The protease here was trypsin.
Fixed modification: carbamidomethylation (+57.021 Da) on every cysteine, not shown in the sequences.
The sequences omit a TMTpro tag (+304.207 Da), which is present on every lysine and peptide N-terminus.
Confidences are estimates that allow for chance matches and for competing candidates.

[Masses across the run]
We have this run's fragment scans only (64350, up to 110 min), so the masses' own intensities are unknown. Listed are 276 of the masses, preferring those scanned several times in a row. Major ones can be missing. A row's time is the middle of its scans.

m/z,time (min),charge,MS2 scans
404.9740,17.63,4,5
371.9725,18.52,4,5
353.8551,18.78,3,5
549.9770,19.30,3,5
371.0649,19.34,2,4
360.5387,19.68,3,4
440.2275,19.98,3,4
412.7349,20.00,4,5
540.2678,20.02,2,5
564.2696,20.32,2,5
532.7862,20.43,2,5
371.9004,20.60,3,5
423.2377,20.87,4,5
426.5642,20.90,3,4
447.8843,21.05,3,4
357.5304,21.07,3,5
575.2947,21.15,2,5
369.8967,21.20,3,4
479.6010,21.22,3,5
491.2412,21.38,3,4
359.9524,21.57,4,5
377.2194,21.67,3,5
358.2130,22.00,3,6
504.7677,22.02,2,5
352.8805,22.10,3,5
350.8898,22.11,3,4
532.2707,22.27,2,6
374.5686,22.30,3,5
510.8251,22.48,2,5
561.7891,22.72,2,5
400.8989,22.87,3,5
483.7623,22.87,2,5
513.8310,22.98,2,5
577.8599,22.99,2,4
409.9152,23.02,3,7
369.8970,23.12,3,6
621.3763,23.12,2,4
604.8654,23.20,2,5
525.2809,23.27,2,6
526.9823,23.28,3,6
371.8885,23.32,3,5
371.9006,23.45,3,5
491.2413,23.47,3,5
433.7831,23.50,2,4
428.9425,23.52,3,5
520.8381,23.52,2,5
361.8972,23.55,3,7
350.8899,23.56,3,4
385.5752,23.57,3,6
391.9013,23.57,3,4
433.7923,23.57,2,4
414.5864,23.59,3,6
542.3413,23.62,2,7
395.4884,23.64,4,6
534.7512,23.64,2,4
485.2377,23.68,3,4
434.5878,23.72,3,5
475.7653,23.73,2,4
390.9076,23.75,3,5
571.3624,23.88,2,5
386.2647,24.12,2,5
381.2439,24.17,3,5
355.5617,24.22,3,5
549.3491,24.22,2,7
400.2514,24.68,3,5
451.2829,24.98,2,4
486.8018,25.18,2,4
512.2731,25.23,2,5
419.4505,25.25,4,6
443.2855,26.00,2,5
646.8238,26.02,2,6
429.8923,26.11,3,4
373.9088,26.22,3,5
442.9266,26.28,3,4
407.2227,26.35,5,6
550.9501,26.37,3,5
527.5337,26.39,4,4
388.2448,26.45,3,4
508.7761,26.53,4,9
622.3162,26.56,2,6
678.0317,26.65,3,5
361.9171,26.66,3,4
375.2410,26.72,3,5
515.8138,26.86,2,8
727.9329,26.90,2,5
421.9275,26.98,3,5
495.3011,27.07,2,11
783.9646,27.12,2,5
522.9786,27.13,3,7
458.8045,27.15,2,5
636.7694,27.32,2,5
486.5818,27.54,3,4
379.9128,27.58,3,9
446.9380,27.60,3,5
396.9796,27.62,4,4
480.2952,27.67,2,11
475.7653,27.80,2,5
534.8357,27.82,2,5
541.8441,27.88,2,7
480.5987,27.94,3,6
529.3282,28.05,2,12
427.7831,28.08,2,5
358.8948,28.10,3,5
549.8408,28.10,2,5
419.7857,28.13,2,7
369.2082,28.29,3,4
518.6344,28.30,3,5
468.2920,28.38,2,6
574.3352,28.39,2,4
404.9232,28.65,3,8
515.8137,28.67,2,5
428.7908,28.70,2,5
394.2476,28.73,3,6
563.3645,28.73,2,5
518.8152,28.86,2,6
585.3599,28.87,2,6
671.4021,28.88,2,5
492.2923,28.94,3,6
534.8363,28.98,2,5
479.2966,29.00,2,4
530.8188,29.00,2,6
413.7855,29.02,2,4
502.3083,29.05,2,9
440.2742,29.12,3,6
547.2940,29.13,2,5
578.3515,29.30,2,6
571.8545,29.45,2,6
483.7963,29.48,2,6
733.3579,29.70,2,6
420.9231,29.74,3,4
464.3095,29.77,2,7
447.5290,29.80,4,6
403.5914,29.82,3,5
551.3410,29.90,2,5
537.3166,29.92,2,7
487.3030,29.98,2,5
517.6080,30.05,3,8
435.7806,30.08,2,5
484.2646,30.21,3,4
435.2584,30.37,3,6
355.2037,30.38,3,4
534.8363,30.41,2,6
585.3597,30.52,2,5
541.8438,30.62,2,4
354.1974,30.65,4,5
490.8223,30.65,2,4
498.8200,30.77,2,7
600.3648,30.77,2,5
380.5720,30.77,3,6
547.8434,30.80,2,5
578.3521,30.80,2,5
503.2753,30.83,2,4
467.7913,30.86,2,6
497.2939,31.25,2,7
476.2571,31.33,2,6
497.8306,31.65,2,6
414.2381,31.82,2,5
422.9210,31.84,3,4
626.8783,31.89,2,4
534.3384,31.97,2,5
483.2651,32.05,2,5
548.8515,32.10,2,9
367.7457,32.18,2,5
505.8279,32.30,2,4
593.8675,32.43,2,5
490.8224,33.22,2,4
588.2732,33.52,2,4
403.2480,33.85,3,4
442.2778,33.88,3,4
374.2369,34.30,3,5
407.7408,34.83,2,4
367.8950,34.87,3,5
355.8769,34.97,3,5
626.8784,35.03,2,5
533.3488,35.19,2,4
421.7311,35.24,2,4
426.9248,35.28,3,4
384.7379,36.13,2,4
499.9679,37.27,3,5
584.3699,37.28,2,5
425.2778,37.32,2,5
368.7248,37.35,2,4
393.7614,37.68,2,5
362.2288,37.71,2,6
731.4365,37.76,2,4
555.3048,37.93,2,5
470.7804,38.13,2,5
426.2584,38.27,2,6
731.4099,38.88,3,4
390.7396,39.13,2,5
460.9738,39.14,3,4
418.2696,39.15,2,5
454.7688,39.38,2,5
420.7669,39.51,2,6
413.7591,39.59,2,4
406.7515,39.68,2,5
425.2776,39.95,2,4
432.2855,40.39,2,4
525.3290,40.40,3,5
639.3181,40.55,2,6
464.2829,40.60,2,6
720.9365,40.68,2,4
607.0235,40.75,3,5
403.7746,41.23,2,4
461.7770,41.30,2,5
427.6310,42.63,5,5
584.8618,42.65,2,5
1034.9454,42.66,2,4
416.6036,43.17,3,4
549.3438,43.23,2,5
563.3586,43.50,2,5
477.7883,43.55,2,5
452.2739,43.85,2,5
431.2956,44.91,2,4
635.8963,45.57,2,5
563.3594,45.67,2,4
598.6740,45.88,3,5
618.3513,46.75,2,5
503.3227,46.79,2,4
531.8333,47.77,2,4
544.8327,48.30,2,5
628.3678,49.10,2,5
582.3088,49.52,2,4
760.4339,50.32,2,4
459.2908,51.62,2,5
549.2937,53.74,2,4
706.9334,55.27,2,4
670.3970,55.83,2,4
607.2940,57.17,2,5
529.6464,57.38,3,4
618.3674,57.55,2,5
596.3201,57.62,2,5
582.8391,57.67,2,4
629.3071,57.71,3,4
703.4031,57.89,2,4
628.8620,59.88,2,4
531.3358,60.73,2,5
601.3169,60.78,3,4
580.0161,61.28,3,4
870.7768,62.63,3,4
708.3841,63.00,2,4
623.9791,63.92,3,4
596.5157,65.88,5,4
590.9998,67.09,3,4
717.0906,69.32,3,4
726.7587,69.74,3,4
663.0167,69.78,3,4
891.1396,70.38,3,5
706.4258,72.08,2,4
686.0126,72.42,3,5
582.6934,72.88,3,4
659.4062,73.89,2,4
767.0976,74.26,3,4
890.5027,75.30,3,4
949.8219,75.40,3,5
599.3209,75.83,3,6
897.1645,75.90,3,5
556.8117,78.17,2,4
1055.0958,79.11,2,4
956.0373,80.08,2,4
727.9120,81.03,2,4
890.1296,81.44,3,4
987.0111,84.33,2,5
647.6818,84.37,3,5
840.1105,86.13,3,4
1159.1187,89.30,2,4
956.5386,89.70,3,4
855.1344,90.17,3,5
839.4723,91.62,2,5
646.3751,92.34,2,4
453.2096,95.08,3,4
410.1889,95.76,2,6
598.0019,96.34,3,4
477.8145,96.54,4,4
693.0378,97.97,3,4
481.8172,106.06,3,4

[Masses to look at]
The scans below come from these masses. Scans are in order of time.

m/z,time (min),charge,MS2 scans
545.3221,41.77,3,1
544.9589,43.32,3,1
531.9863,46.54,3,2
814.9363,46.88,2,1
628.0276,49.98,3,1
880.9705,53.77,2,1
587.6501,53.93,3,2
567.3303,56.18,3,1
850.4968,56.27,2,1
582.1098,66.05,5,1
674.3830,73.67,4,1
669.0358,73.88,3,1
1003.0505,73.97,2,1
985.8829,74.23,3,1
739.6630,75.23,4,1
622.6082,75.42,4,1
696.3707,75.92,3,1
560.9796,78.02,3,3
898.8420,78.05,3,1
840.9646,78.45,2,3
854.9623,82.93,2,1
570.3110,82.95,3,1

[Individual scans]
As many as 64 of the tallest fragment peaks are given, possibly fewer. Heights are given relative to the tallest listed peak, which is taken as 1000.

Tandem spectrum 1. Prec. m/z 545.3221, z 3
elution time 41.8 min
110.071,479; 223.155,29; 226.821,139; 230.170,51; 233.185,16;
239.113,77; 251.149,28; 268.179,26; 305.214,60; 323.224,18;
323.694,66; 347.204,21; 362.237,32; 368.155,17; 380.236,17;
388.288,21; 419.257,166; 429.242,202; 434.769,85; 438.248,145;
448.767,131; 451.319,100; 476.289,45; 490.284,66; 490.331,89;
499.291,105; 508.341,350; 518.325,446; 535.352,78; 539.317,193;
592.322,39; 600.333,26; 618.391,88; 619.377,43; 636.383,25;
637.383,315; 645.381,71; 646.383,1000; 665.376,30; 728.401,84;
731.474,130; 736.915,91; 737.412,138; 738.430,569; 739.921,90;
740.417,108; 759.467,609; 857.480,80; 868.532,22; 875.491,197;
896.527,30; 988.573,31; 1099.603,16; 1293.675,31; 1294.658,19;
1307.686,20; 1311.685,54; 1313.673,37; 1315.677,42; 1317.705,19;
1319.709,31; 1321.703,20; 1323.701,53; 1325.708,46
Match: GGVQIHTEGK 99%
Annotated peaks:
b4: 646.383
b5: 759.467
y4: 738.430
imm. H: 110.071
b3: 518.325
y2: 508.341
y3: 637.383
y5-H2O++: 429.242
y5: 875.491
parent-H2O+++: 539.317
b2: 419.257
y5++: 438.248
b6++: 448.767
a5: 731.474
b7++: 499.291
y1: 451.319
a3: 490.331
a4: 618.391
y5-H2O: 857.480
internal HT: 239.113
b7-H2O++: 490.284
whole tag: 305.214
y3-H2O: 619.377
b9++: 592.322
b1: 362.237
y6: 988.573
b6: 896.527
internal IH-CO: 223.155
internal IH: 251.149
a6: 868.532
internal HTE: 368.155
y7-NH3: 1099.603

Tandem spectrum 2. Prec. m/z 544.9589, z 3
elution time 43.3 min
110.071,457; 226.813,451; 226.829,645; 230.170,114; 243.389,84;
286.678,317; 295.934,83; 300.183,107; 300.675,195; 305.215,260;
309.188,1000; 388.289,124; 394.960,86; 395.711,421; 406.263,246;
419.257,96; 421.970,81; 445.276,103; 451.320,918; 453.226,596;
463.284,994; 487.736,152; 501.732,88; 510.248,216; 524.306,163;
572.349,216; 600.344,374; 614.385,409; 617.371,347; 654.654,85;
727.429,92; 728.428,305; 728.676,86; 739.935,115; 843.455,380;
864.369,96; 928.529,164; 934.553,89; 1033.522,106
Match: TGHW(+3.99)DNYK 90%
Annotated peaks:
b2: 463.284
y1: 451.320
b5++: 453.226
imm. H: 110.071
b4++: 395.711
y2: 614.385
y4: 843.455
b3: 600.344
y3: 728.428
whole tag: 305.215
b1: 406.263
b6++: 510.248
a3: 572.349
b3++: 300.675
y5: 1033.522
b2-H2O: 445.276
b6-NH3++: 501.732

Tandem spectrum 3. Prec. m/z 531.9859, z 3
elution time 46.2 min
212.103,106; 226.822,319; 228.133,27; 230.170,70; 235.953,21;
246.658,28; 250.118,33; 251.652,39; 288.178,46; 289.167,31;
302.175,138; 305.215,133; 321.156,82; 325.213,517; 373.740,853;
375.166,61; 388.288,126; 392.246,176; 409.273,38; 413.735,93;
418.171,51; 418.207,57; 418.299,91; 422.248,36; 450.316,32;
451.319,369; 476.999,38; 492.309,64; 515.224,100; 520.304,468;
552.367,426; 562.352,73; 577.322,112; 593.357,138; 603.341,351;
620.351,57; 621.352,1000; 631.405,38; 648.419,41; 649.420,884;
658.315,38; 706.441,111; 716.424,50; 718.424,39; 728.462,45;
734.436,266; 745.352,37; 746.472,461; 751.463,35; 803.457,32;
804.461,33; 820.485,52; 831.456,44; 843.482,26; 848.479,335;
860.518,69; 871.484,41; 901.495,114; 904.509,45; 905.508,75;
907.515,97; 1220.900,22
Match: SQTINPPTK 99%
Annotated peaks:
b3: 621.352
y3: 649.420
y4++: 373.740
y3++: 325.213
b2: 520.304
y4: 746.472
y2: 552.367
y1: 451.319
b3-H2O: 603.341
b5: 848.479
b4: 734.436
b1: 392.246
a3: 593.357
whole tag: 305.215
a4: 706.441
internal NP: 212.103
y5: 860.518
a2: 492.309
a5: 820.485
b4-H2O: 716.424
y4-H2O: 728.462
b5-NH3: 831.456
y3-H2O: 631.405
y5-NH3++: 422.248
internal IN: 228.133
y5-NH3: 843.482

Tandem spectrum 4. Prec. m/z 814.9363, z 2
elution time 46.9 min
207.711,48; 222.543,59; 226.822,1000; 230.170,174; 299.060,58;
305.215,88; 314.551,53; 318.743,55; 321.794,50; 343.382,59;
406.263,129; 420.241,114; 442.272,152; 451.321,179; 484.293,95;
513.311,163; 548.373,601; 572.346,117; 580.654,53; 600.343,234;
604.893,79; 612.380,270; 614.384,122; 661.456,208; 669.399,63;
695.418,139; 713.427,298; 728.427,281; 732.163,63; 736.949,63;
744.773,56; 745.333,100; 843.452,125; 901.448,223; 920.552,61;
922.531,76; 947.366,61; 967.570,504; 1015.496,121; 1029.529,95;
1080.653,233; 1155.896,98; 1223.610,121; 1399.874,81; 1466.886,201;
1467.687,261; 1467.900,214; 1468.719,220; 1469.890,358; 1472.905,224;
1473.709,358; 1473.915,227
Compared with scan 2, this peptide measures about 4.00 Da lighter. The peaks in common include scan 2's b1, b3, y1, y2, y3 and y4. Shifted by that mass: scan 2's y5 to 1029.529.
Match: TGHWDNYK 99%
Annotated peaks:
y3: 728.427
b3: 600.343
b5: 901.448
y1: 451.321
b1: 406.263
y4: 843.452
y2: 614.384
b6: 1015.496
y7: 1223.610
a3: 572.346
y5: 1029.529
whole tag: 305.215

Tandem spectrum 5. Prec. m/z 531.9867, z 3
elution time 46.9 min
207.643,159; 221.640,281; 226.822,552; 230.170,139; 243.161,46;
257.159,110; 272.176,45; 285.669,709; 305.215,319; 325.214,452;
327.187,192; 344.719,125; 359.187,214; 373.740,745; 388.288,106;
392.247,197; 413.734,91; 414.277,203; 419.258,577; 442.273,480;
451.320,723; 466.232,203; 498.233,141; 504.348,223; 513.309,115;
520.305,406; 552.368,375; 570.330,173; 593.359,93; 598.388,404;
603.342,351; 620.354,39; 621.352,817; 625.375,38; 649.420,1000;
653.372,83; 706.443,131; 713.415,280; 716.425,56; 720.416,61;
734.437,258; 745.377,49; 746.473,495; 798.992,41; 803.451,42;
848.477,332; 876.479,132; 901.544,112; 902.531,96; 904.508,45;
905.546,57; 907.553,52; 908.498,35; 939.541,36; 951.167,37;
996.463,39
The same precursor as scan 3. Shared peaks include that scan's b4, b5, y1, y2, y3, y3++, y4 and y4++.
Match: SQTINPPTK 99%
Annotated peaks:
y3: 649.420
b3: 621.352
y4++: 373.740
y1: 451.320
y4: 746.473
y3++: 325.214
b2: 520.305
y2: 552.368
b3-H2O: 603.342
b5: 848.477
whole tag: 305.215
b4: 734.437
b1: 392.247
a4: 706.443
a3: 593.359
b4-H2O: 716.425

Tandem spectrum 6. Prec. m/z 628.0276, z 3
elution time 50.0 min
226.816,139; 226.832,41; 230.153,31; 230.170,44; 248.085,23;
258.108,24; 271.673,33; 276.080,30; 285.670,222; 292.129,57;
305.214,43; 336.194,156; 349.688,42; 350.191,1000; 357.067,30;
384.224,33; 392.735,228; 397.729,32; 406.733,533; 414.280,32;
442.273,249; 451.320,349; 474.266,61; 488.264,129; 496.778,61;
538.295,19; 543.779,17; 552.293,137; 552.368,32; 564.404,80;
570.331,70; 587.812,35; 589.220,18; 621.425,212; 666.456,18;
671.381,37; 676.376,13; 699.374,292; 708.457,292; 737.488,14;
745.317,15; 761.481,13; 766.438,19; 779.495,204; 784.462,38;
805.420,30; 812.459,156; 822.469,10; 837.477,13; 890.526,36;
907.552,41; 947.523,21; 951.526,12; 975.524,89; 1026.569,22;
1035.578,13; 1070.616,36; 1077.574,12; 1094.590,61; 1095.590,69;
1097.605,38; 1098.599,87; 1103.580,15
Match: HQEIYQASGLK 99%
Annotated peaks:
b3++: 350.191
b4++: 406.733
y1: 451.320
y4: 708.457
b3: 699.374
b1: 442.273
b2++: 285.670
y3: 621.425
y5: 779.495
b4: 812.459
b6++: 552.293
b5++: 488.264
b5: 975.524
y2: 564.404
b2: 570.331
internal YQ: 292.129
whole tag: 305.214
y6: 907.552
a4: 784.462
a3: 671.381
y7: 1070.616
y6-NH3: 890.526
b7++: 587.812
a1: 414.280
b4-H2O++: 397.729
internal QE: 258.108
a5: 947.523
b6-NH3++: 543.779
b6: 1103.580
y5-H2O: 761.481

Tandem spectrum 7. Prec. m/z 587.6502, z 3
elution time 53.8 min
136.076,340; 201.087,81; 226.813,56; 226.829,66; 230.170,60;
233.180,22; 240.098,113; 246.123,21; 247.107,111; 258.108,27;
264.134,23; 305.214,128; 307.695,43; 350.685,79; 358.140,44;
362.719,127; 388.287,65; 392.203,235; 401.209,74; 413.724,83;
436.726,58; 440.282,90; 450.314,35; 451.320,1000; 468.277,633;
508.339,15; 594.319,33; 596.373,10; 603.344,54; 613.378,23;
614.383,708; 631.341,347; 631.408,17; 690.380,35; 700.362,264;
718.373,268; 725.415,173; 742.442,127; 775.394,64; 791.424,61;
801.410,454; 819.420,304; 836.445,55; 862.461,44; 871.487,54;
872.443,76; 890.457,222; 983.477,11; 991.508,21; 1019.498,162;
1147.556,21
Match: YYSTAEQYK 99%
Annotated peaks:
y1: 451.320
y2: 614.383
b1: 468.277
b4-H2O: 801.410
b2: 631.341
imm. Y: 136.076
b4: 819.420
b3: 718.373
b3-H2O: 700.362
b5: 890.457
y3-NH3: 725.415
b6: 1019.498
whole tag: 305.214
y3: 742.442
internal EQ-H2O: 240.098
a1: 440.282
internal AE: 201.087
b5-H2O: 872.443
a4: 791.424
y4: 871.487
a2: 603.344
a5: 862.461
y2++: 307.695
a3: 690.380
internal EQ: 258.108
a6: 991.508
b7: 1147.556
y2-H2O: 596.373

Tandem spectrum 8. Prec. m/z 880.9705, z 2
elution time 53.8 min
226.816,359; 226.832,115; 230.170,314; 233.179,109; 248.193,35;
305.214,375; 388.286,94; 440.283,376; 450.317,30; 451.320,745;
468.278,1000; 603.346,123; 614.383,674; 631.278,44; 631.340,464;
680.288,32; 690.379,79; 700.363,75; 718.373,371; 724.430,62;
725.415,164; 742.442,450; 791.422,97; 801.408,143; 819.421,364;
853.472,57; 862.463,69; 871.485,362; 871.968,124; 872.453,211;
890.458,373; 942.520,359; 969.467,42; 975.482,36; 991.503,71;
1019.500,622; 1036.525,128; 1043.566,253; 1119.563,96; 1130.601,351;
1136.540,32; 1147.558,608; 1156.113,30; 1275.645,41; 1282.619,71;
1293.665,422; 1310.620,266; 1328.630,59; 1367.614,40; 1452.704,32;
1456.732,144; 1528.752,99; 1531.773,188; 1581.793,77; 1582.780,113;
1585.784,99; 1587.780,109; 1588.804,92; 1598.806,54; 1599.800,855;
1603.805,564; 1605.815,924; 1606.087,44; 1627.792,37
The same neutral mass as scan 7, in a different charge state and at about the same time. The peaks in common include that scan's b4, b5, b6, b7, y1, y2, y3 and y4.
Match: YYSTAEQYK 99%
Annotated peaks:
b1: 468.278
y1: 451.320
y2: 614.383
b6: 1019.500
b7: 1147.558
b2: 631.340
y3: 742.442
y8: 1293.665
a1: 440.283
whole tag: 305.214
b5: 890.458
b3: 718.373
b4: 819.421
y4: 871.485
y5: 942.520
y7: 1130.601
b8: 1310.620
y6: 1043.566
parent-NH3++: 872.453
y3-NH3: 725.415
b4-H2O: 801.408
parent-H2O++: 871.968
a2: 603.346
a4: 791.422
a7: 1119.563
a3: 690.379
b3-H2O: 700.363
a8: 1282.619
a6: 991.503
a5: 862.463
y3-H2O: 724.430
y4-H2O: 853.472
y8-H2O: 1275.645

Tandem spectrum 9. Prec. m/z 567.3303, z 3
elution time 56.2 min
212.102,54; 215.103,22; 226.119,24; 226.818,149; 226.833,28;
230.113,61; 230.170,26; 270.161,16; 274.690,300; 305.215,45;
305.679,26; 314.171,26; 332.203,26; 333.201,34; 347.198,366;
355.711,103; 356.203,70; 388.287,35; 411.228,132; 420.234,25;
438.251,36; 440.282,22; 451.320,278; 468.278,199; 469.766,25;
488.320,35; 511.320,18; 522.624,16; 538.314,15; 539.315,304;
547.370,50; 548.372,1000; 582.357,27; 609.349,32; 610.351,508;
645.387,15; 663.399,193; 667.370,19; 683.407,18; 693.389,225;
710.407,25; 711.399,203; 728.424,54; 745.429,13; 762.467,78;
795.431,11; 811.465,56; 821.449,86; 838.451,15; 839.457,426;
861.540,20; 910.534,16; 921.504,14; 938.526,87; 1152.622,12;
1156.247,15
Match: YAATQVVDPK 90%
Annotated peaks:
y2: 548.372
b3: 610.351
b5: 839.457
b2: 539.315
y2++: 274.690
y1: 451.320
b4-H2O: 693.389
b4: 711.399
b1: 468.278
y3: 663.399
b6: 938.526
b5-H2O: 821.449
y4: 762.467
internal TQ: 230.113
a5: 811.465
internal TQ-H2O: 212.102
whole tag: 305.215
a3: 582.357
y3++: 332.203
internal VVD: 314.171
a1: 440.282
internal VD: 215.103
y5: 861.540
a2: 511.320
a4: 683.407
a6: 910.534
y3-H2O: 645.387
b6-NH3: 921.504
b8: 1152.622

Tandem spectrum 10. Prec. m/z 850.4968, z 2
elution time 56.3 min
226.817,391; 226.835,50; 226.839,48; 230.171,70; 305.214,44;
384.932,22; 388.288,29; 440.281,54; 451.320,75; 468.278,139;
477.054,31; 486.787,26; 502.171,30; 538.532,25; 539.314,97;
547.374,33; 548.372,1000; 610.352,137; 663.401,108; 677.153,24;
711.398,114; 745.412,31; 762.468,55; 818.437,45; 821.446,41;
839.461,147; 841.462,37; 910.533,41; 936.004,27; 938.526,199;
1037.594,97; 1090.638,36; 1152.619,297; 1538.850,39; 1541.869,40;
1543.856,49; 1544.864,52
The same neutral mass as scan 9, in a different charge state and at about the same time. Recurring here: scan 9's b4, b5, b6, b8, y1, y2, y3 and y4.
Match: YAATQVVDPK 99%
Annotated peaks:
y2: 548.372
b8: 1152.619
b6: 938.526
b5: 839.461
b1: 468.278
b3: 610.352
b4: 711.398
y3: 663.401
b2: 539.314
b7: 1037.594
y1: 451.320
y4: 762.468
a1: 440.281
whole tag: 305.214
a6: 910.533
b5-H2O: 821.446
y7: 1090.638
y6-NH3++: 486.787

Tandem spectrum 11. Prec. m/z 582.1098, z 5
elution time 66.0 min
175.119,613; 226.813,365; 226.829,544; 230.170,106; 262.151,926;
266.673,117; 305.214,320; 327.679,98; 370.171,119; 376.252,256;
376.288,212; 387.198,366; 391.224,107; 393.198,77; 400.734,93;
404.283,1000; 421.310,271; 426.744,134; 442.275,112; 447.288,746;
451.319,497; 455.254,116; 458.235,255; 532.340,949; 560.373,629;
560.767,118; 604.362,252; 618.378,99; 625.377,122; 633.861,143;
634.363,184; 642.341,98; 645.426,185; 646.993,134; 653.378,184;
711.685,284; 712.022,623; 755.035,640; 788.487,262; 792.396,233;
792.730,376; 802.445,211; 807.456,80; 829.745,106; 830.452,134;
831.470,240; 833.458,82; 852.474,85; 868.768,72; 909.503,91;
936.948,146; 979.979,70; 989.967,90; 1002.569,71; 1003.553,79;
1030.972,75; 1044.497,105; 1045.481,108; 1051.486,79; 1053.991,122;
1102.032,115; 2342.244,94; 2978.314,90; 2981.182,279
Match: no confident match

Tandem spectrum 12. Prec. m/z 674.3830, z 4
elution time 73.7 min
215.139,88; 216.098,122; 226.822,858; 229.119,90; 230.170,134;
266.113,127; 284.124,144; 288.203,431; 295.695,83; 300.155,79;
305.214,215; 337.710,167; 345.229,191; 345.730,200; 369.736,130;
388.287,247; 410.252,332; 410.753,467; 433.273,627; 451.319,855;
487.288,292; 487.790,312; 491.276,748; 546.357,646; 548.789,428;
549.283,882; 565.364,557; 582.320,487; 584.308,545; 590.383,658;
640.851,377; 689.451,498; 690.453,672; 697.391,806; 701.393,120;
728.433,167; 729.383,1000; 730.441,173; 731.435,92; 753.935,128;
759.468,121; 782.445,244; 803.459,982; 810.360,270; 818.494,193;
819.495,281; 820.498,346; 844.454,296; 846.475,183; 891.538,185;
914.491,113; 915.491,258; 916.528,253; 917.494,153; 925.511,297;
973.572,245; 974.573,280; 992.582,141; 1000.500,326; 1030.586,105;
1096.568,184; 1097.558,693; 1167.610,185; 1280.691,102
Match: QIQEINTGILIAN(+0.98)GADMKR 90%
Annotated peaks:
b4: 803.459
y10++: 697.391
y6++: 491.276
b2: 546.357
b1: 433.273
y8++: 584.308
y7++: 548.789
y9++: 640.851
y12++: 782.445
whole tag: 305.214
y8: 1167.610
y7: 1096.568
y3++: 369.736
y11++: 753.935
b6: 1030.586
y9: 1280.691
internal IAN(+0.98): 300.155

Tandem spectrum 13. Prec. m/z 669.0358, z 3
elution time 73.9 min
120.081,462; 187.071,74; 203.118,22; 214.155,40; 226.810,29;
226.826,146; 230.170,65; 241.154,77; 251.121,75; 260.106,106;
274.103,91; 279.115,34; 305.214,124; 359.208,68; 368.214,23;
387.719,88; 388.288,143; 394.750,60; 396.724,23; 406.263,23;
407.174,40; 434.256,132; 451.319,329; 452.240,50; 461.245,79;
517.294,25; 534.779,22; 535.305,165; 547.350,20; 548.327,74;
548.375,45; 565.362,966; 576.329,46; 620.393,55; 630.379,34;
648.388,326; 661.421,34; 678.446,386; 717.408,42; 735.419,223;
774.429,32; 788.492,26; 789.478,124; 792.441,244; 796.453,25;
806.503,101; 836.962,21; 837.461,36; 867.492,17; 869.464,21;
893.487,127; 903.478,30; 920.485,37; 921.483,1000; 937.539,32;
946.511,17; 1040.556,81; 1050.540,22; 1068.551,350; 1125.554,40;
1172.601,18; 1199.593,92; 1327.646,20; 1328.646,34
Match: ETLSGEFMQINK 99%
Annotated peaks:
b6: 921.483
y2: 565.362
imm. F: 120.081
y3: 678.446
b7: 1068.551
y1: 451.319
b3: 648.388
b5: 792.441
b4: 735.419
b2: 535.305
b1: 434.256
a6: 893.487
y4-NH3: 789.478
whole tag: 305.214
internal MQ: 260.106
y4: 806.503
b8: 1199.593
internal SGE: 274.103
a7: 1040.556
internal FM-CO: 251.121
internal GE: 187.071
a3: 620.393
b4-H2O: 717.408
internal FMQ: 407.174
internal FM: 279.115
y3-NH3: 661.421
b3-H2O: 630.379
b5-H2O: 774.429
y5: 937.539
b6-H2O: 903.478
y4-H2O: 788.492
b2-H2O: 517.294
a1: 406.263
b7-H2O: 1050.540
b9: 1327.646
y2-H2O: 547.350

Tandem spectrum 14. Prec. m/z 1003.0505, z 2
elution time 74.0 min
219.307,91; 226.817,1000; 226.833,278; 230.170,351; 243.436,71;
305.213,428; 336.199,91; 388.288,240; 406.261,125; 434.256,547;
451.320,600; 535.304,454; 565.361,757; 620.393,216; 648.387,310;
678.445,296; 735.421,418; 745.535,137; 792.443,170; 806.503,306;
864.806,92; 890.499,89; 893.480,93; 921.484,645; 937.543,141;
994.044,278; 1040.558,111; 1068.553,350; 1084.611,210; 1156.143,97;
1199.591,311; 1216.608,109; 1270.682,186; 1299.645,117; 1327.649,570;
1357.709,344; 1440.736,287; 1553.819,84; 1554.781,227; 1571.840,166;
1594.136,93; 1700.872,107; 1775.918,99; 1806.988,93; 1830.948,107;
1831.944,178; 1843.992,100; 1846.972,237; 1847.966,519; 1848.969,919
Same neutral mass as scan 13, in a different charge state and at about the same time. Recurring here: that scan's b7, b8, b9, y1, y2, y3, y4 and y5.
Match: ETLSGEFMQINK 99%
Annotated peaks:
y2: 565.361
b6: 921.484
y1: 451.320
b9: 1327.649
b1: 434.256
b2: 535.304
whole tag: 305.213
b4: 735.421
b7: 1068.553
y9: 1357.709
b8: 1199.591
b3: 648.387
y4: 806.503
y3: 678.445
b10: 1440.736
parent-H2O++: 994.044
b11: 1554.781
a3: 620.393
y6: 1084.611
y8: 1270.682
b5: 792.443
y11: 1571.840
y5: 937.543
a1: 406.261
a7: 1040.558
y11-H2O: 1553.819

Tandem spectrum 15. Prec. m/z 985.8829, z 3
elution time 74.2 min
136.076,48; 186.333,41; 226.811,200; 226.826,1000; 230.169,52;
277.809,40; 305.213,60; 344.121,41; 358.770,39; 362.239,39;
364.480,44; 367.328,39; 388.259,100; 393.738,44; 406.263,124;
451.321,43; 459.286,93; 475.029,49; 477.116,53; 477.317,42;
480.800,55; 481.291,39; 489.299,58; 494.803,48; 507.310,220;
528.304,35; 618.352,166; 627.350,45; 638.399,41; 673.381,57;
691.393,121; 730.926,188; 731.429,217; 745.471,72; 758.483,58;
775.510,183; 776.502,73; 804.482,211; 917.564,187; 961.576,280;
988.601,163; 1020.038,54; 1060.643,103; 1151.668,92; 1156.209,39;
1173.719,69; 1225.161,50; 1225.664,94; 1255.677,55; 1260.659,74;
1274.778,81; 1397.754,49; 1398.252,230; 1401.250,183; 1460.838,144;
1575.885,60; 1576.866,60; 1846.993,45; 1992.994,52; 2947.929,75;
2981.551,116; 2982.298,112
Match: TTPSIIAYTQDGETLVGQ(+0.98)PAKR 98%
Annotated peaks:
y6: 961.576
b2: 507.310
y11++ 13C: 731.429
b5: 804.482
y11++: 730.926
b6: 917.564
y4: 775.510
b7: 988.601
y11: 1460.838
b1: 406.263
b4: 691.393
y7: 1060.643
y4++: 388.259
y20++ 13C: 1225.664
b8: 1151.668
y9: 1274.778
y8: 1173.719
y12: 1575.885
whole tag: 305.213
y4-NH3: 758.483
b2-H2O: 489.299
b4-H2O: 673.381
y16++: 1020.038
y20++: 1225.161
imm. Y: 136.076
y6++: 481.291

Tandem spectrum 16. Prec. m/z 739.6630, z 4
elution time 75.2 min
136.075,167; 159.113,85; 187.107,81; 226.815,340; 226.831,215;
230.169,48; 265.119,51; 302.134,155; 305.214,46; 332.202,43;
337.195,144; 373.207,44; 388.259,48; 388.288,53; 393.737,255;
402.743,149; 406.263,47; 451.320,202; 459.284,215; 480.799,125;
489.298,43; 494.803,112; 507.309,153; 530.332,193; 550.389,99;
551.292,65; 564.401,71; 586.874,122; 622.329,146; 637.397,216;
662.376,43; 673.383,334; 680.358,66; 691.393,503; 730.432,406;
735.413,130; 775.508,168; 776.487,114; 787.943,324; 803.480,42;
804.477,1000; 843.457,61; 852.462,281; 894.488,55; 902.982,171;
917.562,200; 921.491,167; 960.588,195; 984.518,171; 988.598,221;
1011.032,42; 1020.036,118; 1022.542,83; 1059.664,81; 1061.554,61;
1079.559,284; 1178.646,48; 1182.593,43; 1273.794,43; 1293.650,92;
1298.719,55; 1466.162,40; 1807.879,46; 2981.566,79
The same neutral mass as scan 15, in a different charge state. A modification may sit on another residue here, which would move the fragments between the two sites. Recurring here: that scan's b2, b4, b5, b6, b7, y4, y4++ and y16++.
Match: TTPSIIAYTQ(+0.98)DGETLVGQPAKR 99%
Annotated peaks:
b5: 804.477
b4: 691.393
y11++: 730.432
b4-H2O: 673.383
y12++: 787.943
y13++: 852.462
b7: 988.598
y9++: 637.397
b6: 917.562
y6: 960.588
y7++: 530.332
y14++: 902.982
y15++: 984.518
y4: 775.508
imm. Y: 136.075
b2: 507.309
parent-NH3++++: 735.413
y6++: 480.799
y8++: 586.874
y16++: 1020.036
a5: 776.487
y7: 1059.664
y16+++: 680.358
y13-H2O++: 843.457
internal YT: 265.119
y4++: 388.259
b1: 406.263
whole tag: 305.214
y9: 1273.794
b2-H2O: 489.298
y16-H2O++: 1011.032

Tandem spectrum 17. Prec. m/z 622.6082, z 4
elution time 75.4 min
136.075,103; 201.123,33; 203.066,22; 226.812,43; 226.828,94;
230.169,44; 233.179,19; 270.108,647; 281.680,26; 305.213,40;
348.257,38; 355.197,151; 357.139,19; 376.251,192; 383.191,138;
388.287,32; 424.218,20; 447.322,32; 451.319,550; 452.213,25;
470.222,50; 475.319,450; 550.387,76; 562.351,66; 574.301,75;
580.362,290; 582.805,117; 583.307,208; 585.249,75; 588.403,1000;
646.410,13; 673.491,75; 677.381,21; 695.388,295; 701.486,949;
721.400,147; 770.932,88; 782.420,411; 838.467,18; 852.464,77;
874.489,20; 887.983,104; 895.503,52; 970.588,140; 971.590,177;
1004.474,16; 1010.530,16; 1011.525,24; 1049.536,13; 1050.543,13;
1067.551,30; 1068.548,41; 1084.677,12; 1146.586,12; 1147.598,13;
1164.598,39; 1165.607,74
Match: DIIIDRPQADVYAYVK 90%
Annotated peaks:
y1: 451.319
b10++: 721.400
b13++: 887.983
imm. Y: 136.075
b11++: 770.932
b12++: 852.464
y2: 550.387
whole tag: 305.213
b15-NH3++: 1010.530
b3: 646.410
Likely interfering peptide: AVLLPGDLSDEK, 3+, precursor 622.37. Ions: b2 475.319, y2 580.362, b3 588.403, y3 695.388, b4 701.486, y4 782.420, y5 895.503, b7 970.588, y7 1067.551, y8 1164.598

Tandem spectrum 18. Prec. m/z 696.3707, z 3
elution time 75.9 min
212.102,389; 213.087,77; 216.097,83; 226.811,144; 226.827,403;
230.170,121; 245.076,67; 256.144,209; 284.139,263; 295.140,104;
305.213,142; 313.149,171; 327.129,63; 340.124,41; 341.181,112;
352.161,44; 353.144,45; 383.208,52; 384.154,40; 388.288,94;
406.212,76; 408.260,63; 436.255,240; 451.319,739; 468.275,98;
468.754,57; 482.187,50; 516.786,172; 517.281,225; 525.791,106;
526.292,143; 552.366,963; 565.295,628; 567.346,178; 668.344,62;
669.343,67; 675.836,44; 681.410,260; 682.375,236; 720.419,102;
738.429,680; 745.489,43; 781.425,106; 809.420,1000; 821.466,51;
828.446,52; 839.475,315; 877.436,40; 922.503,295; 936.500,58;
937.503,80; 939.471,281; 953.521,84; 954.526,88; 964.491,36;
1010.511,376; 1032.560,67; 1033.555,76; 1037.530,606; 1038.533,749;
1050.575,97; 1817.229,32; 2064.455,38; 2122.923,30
Match: MEMLIDPNTGETK 99%
Annotated peaks:
b4: 809.420
y2: 552.366
b6 13C: 1038.533
y1: 451.319
y4: 738.429
b2: 565.295
b6: 1037.530
internal PN: 212.102
y5: 839.475
b5: 922.503
y3: 681.410
b1: 436.255
y7-NH3++: 517.281
y7-H2O++: 516.786
internal PNT: 313.149
whole tag: 305.213
y7++: 525.791
a4: 781.425
internal PNT-H2O: 295.140
y4-H2O: 720.419
y7: 1050.575
y6 13C: 954.526
y6: 953.521
internal NT: 216.097
internal DP: 213.087
y7-NH3: 1033.555
y7-H2O: 1032.560
a1: 408.260
internal DPN: 327.129
a3: 668.344
y6-NH3: 936.500
y6-NH3++: 468.754
y5-H2O: 821.466

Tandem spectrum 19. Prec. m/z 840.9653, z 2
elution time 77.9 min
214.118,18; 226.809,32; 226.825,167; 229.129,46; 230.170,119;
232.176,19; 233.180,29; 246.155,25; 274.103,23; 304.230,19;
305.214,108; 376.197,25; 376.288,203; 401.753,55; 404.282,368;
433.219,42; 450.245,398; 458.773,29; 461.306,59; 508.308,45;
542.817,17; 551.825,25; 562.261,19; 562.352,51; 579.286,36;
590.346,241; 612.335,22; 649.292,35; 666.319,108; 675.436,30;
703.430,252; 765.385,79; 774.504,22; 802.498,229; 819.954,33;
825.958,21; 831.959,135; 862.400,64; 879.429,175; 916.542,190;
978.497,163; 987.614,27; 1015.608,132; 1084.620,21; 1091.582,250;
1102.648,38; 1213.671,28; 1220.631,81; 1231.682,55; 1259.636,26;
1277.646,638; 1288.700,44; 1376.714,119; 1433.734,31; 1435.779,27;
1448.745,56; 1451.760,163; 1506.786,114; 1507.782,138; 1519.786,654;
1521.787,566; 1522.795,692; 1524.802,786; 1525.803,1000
Match: VGELVNVSEGFAR 99%
Annotated peaks:
y12: 1277.646
y4: 450.245
b1: 404.282
b4: 703.430
y10: 1091.582
b3: 590.346
b5: 802.498
a1: 376.288
b6: 916.542
y8: 879.429
y9: 978.497
parent-H2O++: 831.959
b7: 1015.608
whole tag: 305.214
y6: 666.319
y11: 1220.631
y7: 765.385
y8-NH3: 862.400
b2: 461.306
b9: 1231.682
a3: 562.352
y2-NH3: 229.129
b10: 1288.700
y4-NH3: 433.219
b8: 1102.648
y5: 579.286
y6-NH3: 649.292
a4: 675.436
b9-H2O: 1213.671
b11: 1435.779
a7: 987.614
y12-H2O: 1259.636
y3-NH3: 376.197
y2: 246.155
internal SEG: 274.103
a5: 774.504
y5-NH3: 562.261
internal VN: 214.118

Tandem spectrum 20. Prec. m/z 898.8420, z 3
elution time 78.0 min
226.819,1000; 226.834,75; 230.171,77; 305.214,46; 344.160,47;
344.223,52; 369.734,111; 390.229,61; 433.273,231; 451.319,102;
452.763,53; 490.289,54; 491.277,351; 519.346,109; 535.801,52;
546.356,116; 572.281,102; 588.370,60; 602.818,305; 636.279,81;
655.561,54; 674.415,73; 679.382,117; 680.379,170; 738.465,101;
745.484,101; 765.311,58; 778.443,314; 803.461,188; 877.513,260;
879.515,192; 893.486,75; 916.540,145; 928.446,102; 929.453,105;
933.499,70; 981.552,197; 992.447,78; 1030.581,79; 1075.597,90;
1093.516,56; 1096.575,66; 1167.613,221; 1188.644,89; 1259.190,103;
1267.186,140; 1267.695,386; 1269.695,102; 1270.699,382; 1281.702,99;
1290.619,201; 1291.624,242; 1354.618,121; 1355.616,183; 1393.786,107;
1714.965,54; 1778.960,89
Same neutral mass as scan 12, in a different charge state, but 4 min later. Shared peaks include scan 12's b1, b2, b4, b6, y3++, y6++, y7 and y8.
Match: QIQEINTGILIAN(+0.98)GADMKR 99%
Annotated peaks:
y6++: 491.277
b1: 433.273
y8: 1167.613
y6: 981.552
b4: 803.461
b5: 916.540
b2: 546.356
y3++: 369.734
y10: 1393.786
y3: 738.465
b8: 1188.644
y14: 1778.960
b6: 1030.581
b3: 674.415
y7: 1096.575
whole tag: 305.214

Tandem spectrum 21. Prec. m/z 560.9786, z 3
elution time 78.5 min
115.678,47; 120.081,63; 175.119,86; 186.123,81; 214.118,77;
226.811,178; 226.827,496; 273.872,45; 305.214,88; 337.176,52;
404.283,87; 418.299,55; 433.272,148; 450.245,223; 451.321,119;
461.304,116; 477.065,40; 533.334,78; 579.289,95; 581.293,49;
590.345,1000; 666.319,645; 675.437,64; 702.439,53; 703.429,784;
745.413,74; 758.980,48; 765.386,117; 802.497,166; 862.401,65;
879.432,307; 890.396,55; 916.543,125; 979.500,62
The same neutral mass as scan 19, in a different charge state. Recurring here: that scan's b4, b5, b6, y4, y5, y6, y7 and y8.
Match: VGELVNVSEGFAR 99%
Annotated peaks:
b3: 590.345
b4: 703.429
y6: 666.319
y8: 879.432
y4: 450.245
b5: 802.497
b6: 916.543
y7: 765.386
b2: 461.304
y5: 579.289
whole tag: 305.214
b1: 404.283
y1: 175.119
internal VN-CO: 186.123
internal VN: 214.118
y8-NH3: 862.401
a4: 675.437
imm. F: 120.081

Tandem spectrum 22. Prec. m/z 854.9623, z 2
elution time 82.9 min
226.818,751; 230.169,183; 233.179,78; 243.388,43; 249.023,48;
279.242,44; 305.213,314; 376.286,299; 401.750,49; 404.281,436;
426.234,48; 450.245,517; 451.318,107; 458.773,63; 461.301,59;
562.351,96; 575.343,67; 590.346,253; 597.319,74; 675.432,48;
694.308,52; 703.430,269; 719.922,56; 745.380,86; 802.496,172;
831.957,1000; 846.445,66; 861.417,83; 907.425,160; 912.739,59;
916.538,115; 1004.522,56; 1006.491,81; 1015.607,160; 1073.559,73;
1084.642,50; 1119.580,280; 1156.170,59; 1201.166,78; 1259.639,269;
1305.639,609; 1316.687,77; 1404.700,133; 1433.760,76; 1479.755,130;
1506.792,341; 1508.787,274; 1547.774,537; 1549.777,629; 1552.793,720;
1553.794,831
Relative to scan 19, this peptide measures about 27.99 Da heavier. The peaks in common include scan 19's b1, b2, b3, b4, b5, b6, b7 and y4. Moved by the same mass: that scan's b10 to 1316.687, y6 to 694.308, y8 to 907.425, y9 to 1006.491, y10 to 1119.580.
Match: VGELVNVS(+27.99)EGFAR 85%
Annotated peaks:
y12: 1305.639
y4: 450.245
b1: 404.281
whole tag: 305.213
a1: 376.286
y10: 1119.580
b4: 703.430
b3: 590.346
b5: 802.496
y8: 907.425
b7: 1015.607
b6: 916.538
a3: 562.351
y9: 1006.491
b10: 1316.687
parent-NH3++: 846.445
b2: 461.301
y6: 694.308
a4: 675.432

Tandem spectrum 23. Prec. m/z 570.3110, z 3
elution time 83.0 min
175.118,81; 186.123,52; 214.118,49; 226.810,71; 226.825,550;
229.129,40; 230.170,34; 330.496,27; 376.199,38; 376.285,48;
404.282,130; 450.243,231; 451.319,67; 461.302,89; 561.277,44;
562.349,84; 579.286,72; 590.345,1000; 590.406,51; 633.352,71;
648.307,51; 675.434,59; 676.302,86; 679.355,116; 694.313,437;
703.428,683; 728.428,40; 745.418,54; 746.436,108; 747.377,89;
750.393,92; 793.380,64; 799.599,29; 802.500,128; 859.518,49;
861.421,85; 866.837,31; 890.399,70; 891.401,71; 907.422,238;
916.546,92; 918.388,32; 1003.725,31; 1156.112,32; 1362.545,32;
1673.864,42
The same neutral mass as scan 22, in a different charge state and at about the same time. Recurring here: that scan's b2, b3, b4, b5, b6, y4, y6 and y8.
Match: VGELVNVS(+27.99)EGFAR 90%
Annotated peaks:
b3: 590.345
b4: 703.428
y6: 694.313
y8: 907.422
y4: 450.243
b1: 404.282
b5: 802.500
b6: 916.546
b2: 461.302
y6-H2O: 676.302
a3: 562.349
y1: 175.118
y5: 579.286
y8-NH3 13C: 891.401
y8-NH3: 890.399
y7: 793.380
a4: 675.434
internal VN-CO: 186.123
internal VN: 214.118
a1: 376.285
y5-H2O: 561.277
y2-NH3: 229.129
y3-NH3: 376.199

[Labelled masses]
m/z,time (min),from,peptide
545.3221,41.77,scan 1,GGVQIHTEGK
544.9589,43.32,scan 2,TGHW(+3.99)DNYK
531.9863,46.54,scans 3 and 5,SQTINPPTK
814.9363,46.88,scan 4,TGHWDNYK
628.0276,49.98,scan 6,HQEIYQASGLK
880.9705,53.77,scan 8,YYSTAEQYK
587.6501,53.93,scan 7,YYSTAEQYK
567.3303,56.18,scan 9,YAATQVVDPK
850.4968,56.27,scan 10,YAATQVVDPK
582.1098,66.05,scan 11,unknown
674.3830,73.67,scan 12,QIQEINTGILIAN(+0.98)GADMKR
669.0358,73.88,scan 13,ETLSGEFMQINK
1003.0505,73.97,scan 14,ETLSGEFMQINK
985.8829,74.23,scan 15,TTPSIIAYTQDGETLVGQ(+0.98)PAKR
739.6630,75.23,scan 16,TTPSIIAYTQ(+0.98)DGETLVGQPAKR
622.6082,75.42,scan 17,DIIIDRPQADVYAYVK
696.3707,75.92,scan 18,MEMLIDPNTGETK
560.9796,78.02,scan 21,VGELVNVSEGFAR
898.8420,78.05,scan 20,QIQEINTGILIAN(+0.98)GADMKR
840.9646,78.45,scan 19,VGELVNVSEGFAR
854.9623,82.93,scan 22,VGELVNVS(+27.99)EGFAR
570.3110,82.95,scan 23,VGELVNVS(+27.99)EGFAR